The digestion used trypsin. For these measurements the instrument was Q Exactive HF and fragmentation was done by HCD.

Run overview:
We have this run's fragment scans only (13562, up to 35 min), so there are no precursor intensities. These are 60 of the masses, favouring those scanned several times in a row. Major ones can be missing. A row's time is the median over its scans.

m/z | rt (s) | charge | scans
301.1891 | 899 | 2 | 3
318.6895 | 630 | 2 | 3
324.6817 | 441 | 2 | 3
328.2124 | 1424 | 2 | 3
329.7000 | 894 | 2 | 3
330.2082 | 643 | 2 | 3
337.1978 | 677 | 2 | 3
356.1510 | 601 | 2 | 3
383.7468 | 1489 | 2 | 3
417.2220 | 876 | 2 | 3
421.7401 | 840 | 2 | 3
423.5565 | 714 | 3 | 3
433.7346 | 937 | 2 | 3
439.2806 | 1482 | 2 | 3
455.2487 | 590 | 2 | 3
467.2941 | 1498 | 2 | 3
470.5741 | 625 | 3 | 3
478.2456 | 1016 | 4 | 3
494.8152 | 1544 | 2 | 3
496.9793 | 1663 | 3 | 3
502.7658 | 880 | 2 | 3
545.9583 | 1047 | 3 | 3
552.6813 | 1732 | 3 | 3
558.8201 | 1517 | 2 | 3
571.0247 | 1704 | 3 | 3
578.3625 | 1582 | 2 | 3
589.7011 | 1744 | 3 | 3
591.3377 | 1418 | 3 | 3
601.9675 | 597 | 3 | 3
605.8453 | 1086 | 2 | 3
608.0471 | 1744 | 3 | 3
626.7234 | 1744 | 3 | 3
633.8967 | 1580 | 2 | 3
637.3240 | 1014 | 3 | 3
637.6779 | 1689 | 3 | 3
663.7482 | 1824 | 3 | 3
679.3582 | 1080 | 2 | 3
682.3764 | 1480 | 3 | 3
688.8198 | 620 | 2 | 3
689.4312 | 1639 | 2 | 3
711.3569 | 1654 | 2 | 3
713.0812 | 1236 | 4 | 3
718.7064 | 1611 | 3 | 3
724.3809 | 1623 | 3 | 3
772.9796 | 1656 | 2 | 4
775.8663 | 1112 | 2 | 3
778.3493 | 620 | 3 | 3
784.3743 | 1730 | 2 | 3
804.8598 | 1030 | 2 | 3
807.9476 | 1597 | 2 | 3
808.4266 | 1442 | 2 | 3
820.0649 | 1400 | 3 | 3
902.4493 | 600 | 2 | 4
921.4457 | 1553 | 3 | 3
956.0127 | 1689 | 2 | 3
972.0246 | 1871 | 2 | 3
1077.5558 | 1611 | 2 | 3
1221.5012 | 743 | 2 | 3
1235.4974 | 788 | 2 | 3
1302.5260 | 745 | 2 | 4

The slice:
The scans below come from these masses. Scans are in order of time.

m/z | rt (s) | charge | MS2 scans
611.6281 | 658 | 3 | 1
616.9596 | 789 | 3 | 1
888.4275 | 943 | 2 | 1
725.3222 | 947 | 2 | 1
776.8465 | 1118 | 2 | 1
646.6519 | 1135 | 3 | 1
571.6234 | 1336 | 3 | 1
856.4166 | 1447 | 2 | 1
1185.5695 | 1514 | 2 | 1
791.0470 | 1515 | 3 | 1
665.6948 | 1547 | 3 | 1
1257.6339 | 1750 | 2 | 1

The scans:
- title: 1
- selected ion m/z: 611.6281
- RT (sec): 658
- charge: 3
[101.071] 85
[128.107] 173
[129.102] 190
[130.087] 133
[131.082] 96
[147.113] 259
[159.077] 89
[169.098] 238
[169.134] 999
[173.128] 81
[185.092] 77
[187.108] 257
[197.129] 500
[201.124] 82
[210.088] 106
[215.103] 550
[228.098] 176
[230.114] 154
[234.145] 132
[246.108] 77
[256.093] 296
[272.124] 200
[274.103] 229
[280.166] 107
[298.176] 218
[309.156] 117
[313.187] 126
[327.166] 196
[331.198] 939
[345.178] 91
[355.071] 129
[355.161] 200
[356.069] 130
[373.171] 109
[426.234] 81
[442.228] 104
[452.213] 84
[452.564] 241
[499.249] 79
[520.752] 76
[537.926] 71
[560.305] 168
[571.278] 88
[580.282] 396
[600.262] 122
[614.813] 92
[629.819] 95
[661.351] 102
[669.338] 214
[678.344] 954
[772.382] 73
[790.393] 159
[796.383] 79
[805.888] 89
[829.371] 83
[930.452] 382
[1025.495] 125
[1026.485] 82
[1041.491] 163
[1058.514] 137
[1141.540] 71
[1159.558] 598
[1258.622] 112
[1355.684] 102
What each peak is: -
Match: no reliable match

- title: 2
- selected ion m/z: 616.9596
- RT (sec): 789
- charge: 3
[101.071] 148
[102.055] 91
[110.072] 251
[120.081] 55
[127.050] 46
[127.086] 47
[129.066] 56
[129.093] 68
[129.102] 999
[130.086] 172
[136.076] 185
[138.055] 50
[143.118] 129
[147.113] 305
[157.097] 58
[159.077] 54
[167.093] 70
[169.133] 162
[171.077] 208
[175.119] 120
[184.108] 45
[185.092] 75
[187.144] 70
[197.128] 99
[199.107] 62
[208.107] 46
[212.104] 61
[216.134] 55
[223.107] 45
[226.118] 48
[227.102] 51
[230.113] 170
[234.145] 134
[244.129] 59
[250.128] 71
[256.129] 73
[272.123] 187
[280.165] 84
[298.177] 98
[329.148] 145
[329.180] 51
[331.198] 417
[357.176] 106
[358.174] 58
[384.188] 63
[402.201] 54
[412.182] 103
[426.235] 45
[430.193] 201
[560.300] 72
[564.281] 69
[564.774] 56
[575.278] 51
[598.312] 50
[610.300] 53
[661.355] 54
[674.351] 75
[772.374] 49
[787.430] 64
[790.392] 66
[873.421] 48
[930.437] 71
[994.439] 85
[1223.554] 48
What each peak is:
101.071  immonium Q
102.055  immonium E
129.102  a1+
130.086  y1-NH3+
147.113  y1+
157.097  b1+
159.077  internal-GT
169.133  internal-PV-CO
185.092  internal-PS
197.128  internal-PV
199.107  internal-TP
212.104  internal-TQ-H2O
216.134  y2-H2O+
226.118  internal-QP
230.113  internal-TQ
234.145  y2+
244.129  a2+
256.129  internal-GTP
272.123  b2+
280.165  internal-TPV-H2O
298.177  internal-TPV
329.148  b3+
329.180  internal-VTQ
331.198  y3+
402.201  a4+
412.182  b4-H2O+
426.235  internal-PVTQ
430.193  b4+
560.300  y5+
661.355  y6+
772.374  y7-H2O+
790.392  y7+
994.439  y9+
1223.554  y11+
Match: [Carbamidomethyl]-VDGTPVTQGM[Oxidation]ETTQPSK 70%

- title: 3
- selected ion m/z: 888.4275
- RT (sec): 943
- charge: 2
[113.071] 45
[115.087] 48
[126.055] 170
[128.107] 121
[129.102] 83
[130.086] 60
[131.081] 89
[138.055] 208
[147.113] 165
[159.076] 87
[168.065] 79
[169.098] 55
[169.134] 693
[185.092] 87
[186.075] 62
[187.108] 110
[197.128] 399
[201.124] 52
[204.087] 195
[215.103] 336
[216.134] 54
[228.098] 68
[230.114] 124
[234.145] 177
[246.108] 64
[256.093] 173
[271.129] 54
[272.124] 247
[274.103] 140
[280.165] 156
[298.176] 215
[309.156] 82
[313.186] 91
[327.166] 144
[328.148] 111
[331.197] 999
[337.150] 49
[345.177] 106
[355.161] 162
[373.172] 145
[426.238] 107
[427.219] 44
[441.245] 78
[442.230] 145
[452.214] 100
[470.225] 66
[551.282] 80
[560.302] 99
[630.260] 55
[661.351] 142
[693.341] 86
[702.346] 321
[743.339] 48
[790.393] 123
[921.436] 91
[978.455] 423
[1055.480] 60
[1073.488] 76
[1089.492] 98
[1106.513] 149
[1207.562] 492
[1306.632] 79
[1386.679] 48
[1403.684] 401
What each peak is:
129.102  y1-H2O+
130.086  y1-NH3+
131.081  internal-GT-CO
147.113  y1+
159.076  internal-GT
169.134  internal-PV-CO
185.092  internal-PS
187.108  a2+
197.128  internal-PV
201.124  internal-VT
215.103  b2+
216.134  y2-H2O+
230.114  internal-TQ
234.145  y2+
256.093  internal-DGT-H2O
272.124  b3+
274.103  internal-DGT
280.165  internal-TPV-H2O
298.176  internal-TPV
309.156  internal-TQP-H2O
313.186  y3-H2O+
327.166  internal-TQP
331.197  y3+
345.177  a4+
355.161  b4-H2O+
373.172  b4+
426.238  internal-PVTQ
441.245  y4-H2O+
442.230  y4-NH3+
452.214  b5-H2O+
470.225  b5+
551.282  b6-H2O+
560.302  y5+
661.351  y6+
693.341  y13-H2O++
702.346  y13++
790.393  y7+
921.436  y8+
978.455  y9+
1089.492  y10-NH3+
1106.513  y10+
1207.562  y11+
1306.632  y12+
1403.684  y13+
Match: VDGTPVTQGMETTQPSK 99%

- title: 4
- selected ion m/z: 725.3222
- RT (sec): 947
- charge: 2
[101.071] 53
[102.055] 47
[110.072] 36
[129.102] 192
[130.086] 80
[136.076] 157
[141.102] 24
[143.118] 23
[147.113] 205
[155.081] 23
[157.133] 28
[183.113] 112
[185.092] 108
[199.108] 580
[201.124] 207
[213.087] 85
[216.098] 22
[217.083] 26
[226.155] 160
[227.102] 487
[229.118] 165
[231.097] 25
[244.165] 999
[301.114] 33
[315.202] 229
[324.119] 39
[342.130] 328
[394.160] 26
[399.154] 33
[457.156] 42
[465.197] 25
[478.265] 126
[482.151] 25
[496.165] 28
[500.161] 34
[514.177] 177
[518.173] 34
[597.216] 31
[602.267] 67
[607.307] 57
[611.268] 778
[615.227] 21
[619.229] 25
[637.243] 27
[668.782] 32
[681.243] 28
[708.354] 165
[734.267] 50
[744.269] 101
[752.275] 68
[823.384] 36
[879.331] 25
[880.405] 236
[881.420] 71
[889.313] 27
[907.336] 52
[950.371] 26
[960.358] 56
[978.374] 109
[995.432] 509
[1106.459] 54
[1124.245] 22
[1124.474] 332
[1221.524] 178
What each peak is:
102.055  immonium E
129.102  y1-H2O+
130.086  y1-NH3+
136.076  immonium Y
147.113  y1+
185.092  internal-DP-CO
199.108  internal-PE-CO
201.124  a2+
213.087  internal-DP
217.083  internal-DT
226.155  y2-H2O+
227.102  internal-PE
229.118  b2+
231.097  internal-TE
244.165  y2+
315.202  y3+
324.119  internal-DPE-H2O
342.130  internal-DPE
394.160  internal-TEY
399.154  internal-PEDG
457.156  internal-DPED
465.197  internal-TEYA
478.265  y4+
514.177  internal-PEDGD
602.267  y11-H2O++
607.307  y5+
611.268  y11++
615.227  internal-PEDGDT
668.782  y12++
708.354  y6+
823.384  y7+
880.405  y8+
995.432  y9+
1106.459  y10-H2O+
1124.474  y10+
1221.524  y11+
Match: IDPEDGDTEYAPK 99%

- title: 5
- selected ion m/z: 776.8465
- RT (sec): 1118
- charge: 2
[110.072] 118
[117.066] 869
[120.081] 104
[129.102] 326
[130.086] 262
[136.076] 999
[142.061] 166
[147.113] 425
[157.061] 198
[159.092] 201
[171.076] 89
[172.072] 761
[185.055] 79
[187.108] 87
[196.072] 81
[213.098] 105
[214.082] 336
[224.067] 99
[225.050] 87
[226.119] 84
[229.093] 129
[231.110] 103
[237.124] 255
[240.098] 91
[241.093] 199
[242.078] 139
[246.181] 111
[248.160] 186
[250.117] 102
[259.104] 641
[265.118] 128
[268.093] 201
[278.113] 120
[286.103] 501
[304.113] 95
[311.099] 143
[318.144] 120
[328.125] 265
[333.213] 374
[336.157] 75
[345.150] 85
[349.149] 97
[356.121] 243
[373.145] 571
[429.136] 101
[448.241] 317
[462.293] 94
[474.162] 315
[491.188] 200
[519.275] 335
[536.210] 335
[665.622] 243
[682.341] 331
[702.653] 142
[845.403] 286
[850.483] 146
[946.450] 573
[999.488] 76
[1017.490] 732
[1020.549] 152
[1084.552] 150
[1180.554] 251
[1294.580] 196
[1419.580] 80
What each peak is:
117.066  a1+
129.102  y1-H2O+
130.086  y1-NH3+
136.076  immonium Y
147.113  y1+
187.108  internal-SV
229.093  internal-NN
231.110  a2+
237.124  internal-TY-CO
241.093  b2-H2O+
242.078  b2-NH3+
246.181  y2+
250.117  internal-NY-CO
259.104  b2+
265.118  internal-TY
278.113  internal-NY
318.144  internal-YAT-H2O
333.213  y3+
336.157  internal-YAT
345.150  a3+
349.149  internal-NYA
356.121  b3-NH3+
373.145  b3+
448.241  y4+
519.275  y5+
536.210  b4+
682.341  y6+
845.403  y7+
946.450  y8+
1017.490  y9+
1180.554  y10+
Match: [Carbamyl]-TNNYATYYADSVK 80%

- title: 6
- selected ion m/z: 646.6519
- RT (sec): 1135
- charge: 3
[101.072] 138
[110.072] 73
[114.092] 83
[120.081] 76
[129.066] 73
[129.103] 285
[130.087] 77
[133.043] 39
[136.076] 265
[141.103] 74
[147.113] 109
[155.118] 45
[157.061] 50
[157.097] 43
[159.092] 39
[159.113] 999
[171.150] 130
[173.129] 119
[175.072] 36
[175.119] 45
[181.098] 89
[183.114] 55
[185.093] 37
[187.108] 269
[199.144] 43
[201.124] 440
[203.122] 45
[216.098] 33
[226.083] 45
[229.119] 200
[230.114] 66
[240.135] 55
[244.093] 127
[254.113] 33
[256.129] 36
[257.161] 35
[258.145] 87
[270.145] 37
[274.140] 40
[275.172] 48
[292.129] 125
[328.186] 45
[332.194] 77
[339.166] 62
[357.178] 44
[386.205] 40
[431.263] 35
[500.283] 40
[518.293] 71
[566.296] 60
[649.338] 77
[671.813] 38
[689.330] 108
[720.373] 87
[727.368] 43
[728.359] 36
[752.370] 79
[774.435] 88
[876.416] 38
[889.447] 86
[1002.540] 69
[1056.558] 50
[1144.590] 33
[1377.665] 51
What each peak is:
101.072  immonium Q
110.072  immonium H
129.103  y1-H2O+
130.087  y1-NH3+
136.076  immonium Y
147.113  y1+
157.061  internal-SS-H2O
159.092  immonium W
159.113  a2+
173.129  internal-SI-CO
175.072  internal-SS
183.114  internal-SI-H2O
187.108  b2+
201.124  internal-SI
256.129  b3-H2O+
257.161  y2-H2O+
258.145  y2-NH3+
274.140  b3+
275.172  y2+
292.129  internal-YQ
386.205  y3-NH3+
566.296  y4+
689.330  y11++
752.370  y5+
876.416  y15++
889.447  y6+
1377.665  y11+
Match: SVSSSISSSNLHWYQQK 99%

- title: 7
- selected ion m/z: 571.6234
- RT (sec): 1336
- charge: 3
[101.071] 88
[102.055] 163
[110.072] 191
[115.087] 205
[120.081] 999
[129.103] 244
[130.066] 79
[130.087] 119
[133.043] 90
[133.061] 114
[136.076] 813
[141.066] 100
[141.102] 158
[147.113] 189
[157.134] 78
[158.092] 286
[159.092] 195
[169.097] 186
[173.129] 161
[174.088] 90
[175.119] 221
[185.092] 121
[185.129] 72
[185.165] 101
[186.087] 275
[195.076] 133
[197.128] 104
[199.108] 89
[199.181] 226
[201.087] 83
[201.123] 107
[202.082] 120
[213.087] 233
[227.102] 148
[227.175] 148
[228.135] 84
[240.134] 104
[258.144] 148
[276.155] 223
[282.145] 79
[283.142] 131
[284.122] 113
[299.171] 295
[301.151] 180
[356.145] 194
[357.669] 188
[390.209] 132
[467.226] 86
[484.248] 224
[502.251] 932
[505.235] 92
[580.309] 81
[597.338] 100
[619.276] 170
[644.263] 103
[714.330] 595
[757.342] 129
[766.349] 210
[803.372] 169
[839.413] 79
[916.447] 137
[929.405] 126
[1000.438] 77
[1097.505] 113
What each peak is:
101.071  immonium Q
120.081  immonium F
136.076  immonium Y
158.092  y1-NH3+
174.088  a2+
175.119  y1+
202.082  b2+
283.142  b3-H2O+
284.122  b3-NH3+
301.151  b3+
390.209  y3+
505.235  y4+
619.276  y5+
766.349  y6+
929.405  y7+
1000.438  y8+
1097.505  y9+
Match: NSVITVPAYFNDSQR isolated at M+2 99%

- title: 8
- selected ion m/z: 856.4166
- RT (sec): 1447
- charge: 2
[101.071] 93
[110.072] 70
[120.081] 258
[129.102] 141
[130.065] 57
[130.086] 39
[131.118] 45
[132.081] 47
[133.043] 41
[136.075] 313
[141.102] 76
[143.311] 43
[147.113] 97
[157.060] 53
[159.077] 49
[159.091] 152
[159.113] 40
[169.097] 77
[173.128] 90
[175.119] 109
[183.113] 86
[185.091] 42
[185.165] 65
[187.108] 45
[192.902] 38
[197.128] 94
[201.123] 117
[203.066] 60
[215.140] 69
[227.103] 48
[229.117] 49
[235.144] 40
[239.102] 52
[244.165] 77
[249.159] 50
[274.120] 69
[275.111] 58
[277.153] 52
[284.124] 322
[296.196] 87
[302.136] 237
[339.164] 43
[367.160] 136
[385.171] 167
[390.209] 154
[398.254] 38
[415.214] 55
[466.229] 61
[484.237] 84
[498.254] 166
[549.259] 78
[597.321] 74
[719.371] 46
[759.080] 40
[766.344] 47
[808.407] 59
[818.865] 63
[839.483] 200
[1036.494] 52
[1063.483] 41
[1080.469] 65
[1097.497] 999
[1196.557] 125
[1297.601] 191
What each peak is:
101.071  immonium Q
120.081  immonium F
136.075  immonium Y
141.102  internal-PA-CO
159.113  internal-SV-CO
169.097  internal-PA
173.128  internal-TV-CO
175.119  y1+
183.113  internal-TV-H2O
187.108  internal-SV
197.128  internal-VP
201.123  internal-TV
203.066  b2+
215.140  internal-IT
284.124  b3-H2O+
302.136  b3+
390.209  y3+
415.214  b4+
498.254  b5-H2O+
549.259  y9++
597.321  b6-H2O+
766.344  y6+
1080.469  y9-NH3+
1097.497  y9+
1196.557  y10+
1297.601  y11+
Match: N[Deamidated]SVITVPAYFNDSQR 98%

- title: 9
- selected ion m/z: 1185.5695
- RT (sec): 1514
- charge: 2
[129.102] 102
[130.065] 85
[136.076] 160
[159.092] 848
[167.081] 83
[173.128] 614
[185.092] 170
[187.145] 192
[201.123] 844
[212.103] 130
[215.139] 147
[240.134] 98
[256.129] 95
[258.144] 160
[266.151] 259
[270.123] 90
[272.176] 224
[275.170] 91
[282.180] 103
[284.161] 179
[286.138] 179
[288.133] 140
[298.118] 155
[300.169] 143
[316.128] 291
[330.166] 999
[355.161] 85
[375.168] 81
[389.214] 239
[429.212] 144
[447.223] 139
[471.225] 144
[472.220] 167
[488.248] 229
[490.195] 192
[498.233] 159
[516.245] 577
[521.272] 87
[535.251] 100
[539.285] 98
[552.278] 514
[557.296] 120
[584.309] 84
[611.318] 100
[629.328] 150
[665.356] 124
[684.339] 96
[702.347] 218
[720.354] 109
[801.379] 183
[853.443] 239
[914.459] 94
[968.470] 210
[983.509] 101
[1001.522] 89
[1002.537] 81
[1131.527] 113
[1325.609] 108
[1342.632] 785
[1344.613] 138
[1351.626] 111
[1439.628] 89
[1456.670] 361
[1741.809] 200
What each peak is:
129.102  y1-H2O+
136.076  immonium Y
159.092  immonium W
173.128  a2+
187.145  internal-TI-CO
201.123  b2+
212.103  internal-NP
215.139  internal-TI
258.144  y2-NH3+
272.176  internal-WI-CO
275.170  y2+
286.138  internal-IGN[Deamidated]
288.133  internal-EW-CO
298.118  internal-EW-H2O
300.169  internal-WI
316.128  internal-EW
330.166  b3+
375.168  internal-PNY
389.214  y3+
429.212  internal-LEW
472.220  internal-WIGN[Deamidated]
488.248  a4+
490.195  internal-PNYD
498.233  b4-H2O+
516.245  b4+
535.251  y4-NH3+
552.278  y4+
611.318  b5-H2O+
629.328  b5+
665.356  y5+
801.379  b7+
853.443  y7+
914.459  b8+
968.470  y8+
1131.527  y9+
1325.609  y11-NH3+
1342.632  y11+
1439.628  y12-NH3+
1456.670  y12+
1741.809  y15+
Match: SLEWIGN[Deamidated]INPNYDSTIYNQK 98%

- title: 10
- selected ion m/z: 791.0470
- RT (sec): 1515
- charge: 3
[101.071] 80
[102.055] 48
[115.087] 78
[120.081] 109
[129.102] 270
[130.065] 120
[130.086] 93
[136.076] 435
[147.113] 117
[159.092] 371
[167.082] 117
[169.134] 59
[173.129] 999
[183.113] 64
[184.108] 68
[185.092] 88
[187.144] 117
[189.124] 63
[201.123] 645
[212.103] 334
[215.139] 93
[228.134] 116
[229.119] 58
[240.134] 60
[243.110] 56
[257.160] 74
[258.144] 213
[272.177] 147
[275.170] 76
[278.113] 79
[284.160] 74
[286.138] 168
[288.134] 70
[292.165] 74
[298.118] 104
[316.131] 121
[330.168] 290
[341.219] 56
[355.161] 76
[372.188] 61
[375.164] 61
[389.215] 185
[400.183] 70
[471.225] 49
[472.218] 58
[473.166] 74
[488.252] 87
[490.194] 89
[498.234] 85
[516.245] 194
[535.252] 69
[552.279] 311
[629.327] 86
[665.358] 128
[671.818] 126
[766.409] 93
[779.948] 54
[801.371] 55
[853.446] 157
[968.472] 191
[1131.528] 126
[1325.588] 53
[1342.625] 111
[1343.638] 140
What each peak is:
101.071  immonium Q
102.055  immonium E
129.102  y1-H2O+
130.086  y1-NH3+
136.076  immonium Y
147.113  y1+
159.092  immonium W
173.129  a2+
183.113  b2-H2O+
184.108  internal-NP-CO
187.144  internal-TI-CO
201.123  b2+
212.103  internal-NP
215.139  internal-TI
228.134  internal-IN
229.119  internal-N[Deamidated]I
243.110  internal-NQ
257.160  y2-H2O+
258.144  y2-NH3+
275.170  y2+
278.113  internal-NY
286.138  internal-IGN[Deamidated]
288.134  internal-EW-CO
298.118  internal-EW-H2O
316.131  internal-EW
330.168  b3+
372.188  y3-NH3+
375.164  internal-PNY
389.215  y3+
400.183  internal-GN[Deamidated]IN
472.218  internal-WIGN[Deamidated]
488.252  a4+
490.194  internal-PNYD
498.234  b4-H2O+
516.245  b4+
535.252  y4-NH3+
552.279  y4+
629.327  b5+
665.358  y5+
671.818  y11++
766.409  y6+
801.371  b7+
853.446  y7+
968.472  y8+
1131.528  y9+
1325.588  y11-NH3+
1342.625  y11+
1343.638  y11+ iso1
Match: SLEWIGN[Deamidated]INPNYDSTIYNQK isolated at M+1 75%; alternatively SLEWIGNIN[Deamidated]PNYDSTIYNQK isolated at M+1 10%

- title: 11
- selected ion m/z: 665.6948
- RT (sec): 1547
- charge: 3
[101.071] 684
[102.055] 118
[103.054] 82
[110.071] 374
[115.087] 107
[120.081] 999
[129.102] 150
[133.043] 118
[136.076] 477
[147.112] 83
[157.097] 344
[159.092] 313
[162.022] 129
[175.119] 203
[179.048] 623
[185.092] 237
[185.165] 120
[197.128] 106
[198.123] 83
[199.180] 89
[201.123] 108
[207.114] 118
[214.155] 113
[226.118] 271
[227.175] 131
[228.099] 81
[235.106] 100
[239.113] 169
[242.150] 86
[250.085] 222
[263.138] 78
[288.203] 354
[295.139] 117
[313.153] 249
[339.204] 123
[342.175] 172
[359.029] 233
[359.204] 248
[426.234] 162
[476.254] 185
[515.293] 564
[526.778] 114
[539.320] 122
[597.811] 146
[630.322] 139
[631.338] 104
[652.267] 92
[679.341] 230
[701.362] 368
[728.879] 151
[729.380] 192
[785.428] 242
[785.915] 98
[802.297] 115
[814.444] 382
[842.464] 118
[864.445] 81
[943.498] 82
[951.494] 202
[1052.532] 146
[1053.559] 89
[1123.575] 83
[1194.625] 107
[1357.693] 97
What each peak is:
101.071  immonium Q
110.071  immonium H
136.076  immonium Y
157.097  a2+
175.119  y1+
185.092  b2+
197.128  internal-VP
198.123  internal-PQ-CO
199.180  internal-LL-CO
207.114  internal-YA-CO
214.155  internal-QL-CO
226.118  internal-PQ
227.175  internal-LL
235.106  internal-YA
239.113  internal-TH
242.150  internal-QL
263.138  internal-VY
295.139  b3-H2O+
313.153  b3+
339.204  internal-PQL
342.175  y3-NH3+
359.204  y3+
426.234  b4+
476.254  y9++
515.293  y5+
526.778  y10++
539.320  b5+
597.811  y12++
630.322  y6+
679.341  y13++
701.362  y7+
728.879  y14++
729.380  y14++ iso1
785.428  y15++
814.444  y8+
951.494  y9+
1052.532  y10+
1123.575  y11+
1194.625  y12+
1357.693  y13+
Match: SPQLLVYAATHLADGVPSR 75%

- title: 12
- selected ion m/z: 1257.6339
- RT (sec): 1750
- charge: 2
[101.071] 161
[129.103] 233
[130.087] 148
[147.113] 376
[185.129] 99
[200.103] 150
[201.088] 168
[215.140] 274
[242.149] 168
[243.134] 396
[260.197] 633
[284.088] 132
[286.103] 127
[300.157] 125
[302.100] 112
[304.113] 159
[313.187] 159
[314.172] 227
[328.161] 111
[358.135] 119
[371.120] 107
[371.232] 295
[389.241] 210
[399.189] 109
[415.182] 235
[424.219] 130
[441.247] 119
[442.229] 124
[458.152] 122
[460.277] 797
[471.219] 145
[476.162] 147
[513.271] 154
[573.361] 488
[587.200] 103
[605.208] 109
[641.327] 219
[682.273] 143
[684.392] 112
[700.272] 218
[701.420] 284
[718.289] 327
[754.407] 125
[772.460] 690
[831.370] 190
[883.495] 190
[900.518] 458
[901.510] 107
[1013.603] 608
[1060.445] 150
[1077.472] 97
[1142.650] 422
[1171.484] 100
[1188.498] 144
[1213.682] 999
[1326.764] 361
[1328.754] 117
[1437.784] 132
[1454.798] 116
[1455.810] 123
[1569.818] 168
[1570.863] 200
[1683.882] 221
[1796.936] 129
What each peak is:
101.071  immonium Q
129.103  y1-H2O+
130.087  y1-NH3+
147.113  y1+
185.129  internal-IA
200.103  internal-QA
201.088  internal-AE
215.140  a2+
242.149  internal-QI
243.134  b2+
260.197  y2+
284.088  internal-EGD-H2O
286.103  internal-DST-H2O
300.157  b3+
302.100  internal-EGD
304.113  internal-DST
313.187  internal-QIA
314.172  internal-IAE
328.161  internal-QAQ
358.135  internal-NDQ
371.232  y3-H2O+
389.241  y3+
415.182  b4+
441.247  internal-LQAQ
442.229  internal-QIAE
460.277  y4+
471.219  internal-LNDQ
573.361  y5+
684.392  y6-NH3+
700.272  b7-H2O+
701.420  y6+
718.289  b7+
772.460  y7+
831.370  b8+
883.495  y8-NH3+
900.518  y8+
1013.603  y9+
1060.445  b10+
1142.650  y10+
1171.484  b11-NH3+
1188.498  b11+
1213.682  y11+
1326.764  y12+
1437.784  y13-NH3+
1683.882  y15+
Match: LEGDSTDLNDQIAELQAQIAELK 99%

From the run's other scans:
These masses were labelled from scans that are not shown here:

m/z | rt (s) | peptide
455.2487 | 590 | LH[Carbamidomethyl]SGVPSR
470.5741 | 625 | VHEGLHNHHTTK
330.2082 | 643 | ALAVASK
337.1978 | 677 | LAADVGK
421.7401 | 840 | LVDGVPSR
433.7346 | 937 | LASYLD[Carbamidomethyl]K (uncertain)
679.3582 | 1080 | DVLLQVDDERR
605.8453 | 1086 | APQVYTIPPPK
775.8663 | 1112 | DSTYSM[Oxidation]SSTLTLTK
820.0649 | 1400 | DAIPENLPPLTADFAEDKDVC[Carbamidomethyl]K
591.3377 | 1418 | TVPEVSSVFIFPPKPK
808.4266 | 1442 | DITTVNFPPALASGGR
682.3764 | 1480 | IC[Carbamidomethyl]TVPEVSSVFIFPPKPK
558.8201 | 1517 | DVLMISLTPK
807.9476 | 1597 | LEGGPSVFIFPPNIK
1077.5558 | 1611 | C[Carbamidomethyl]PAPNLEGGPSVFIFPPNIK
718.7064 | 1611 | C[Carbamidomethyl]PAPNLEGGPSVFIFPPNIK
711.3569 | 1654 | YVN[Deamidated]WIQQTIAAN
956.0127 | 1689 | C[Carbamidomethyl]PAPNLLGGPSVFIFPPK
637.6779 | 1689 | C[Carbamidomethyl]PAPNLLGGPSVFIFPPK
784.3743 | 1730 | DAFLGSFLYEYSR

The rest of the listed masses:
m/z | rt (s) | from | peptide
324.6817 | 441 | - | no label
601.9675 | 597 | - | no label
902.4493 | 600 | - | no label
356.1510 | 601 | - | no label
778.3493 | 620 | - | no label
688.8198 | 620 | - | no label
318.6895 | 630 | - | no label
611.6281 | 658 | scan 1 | no label
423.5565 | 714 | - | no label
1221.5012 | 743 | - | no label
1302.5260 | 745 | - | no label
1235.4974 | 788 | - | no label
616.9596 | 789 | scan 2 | [Carbamidomethyl]-VDGTPVTQGM[Oxidation]ETTQPSK (uncertain)
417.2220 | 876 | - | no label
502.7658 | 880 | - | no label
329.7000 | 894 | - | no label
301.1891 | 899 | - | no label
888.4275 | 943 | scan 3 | VDGTPVTQGMETTQPSK
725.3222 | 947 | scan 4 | IDPEDGDTEYAPK
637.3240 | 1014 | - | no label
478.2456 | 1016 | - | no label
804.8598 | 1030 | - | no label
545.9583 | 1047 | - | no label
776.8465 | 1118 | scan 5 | [Carbamyl]-TNNYATYYADSVK (uncertain)
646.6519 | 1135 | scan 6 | SVSSSISSSNLHWYQQK
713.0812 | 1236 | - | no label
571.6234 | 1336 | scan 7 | NSVITVPAYFNDSQR isolated at M+2
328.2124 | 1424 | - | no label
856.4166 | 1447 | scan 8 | N[Deamidated]SVITVPAYFNDSQR
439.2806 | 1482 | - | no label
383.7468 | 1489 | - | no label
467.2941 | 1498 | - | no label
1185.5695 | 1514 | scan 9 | SLEWIGN[Deamidated]INPNYDSTIYNQK
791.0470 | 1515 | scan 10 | SLEWIGN[Deamidated]INPNYDSTIYNQK isolated at M+1 (uncertain)
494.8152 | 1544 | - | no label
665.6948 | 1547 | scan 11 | SPQLLVYAATHLADGVPSR (uncertain)
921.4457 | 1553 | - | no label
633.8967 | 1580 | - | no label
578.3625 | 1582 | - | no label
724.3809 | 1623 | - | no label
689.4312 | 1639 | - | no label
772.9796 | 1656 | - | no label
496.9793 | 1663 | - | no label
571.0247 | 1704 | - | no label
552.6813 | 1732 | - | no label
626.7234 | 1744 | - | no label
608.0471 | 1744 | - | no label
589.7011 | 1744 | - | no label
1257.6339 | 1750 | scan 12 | LEGDSTDLNDQIAELQAQIAELK
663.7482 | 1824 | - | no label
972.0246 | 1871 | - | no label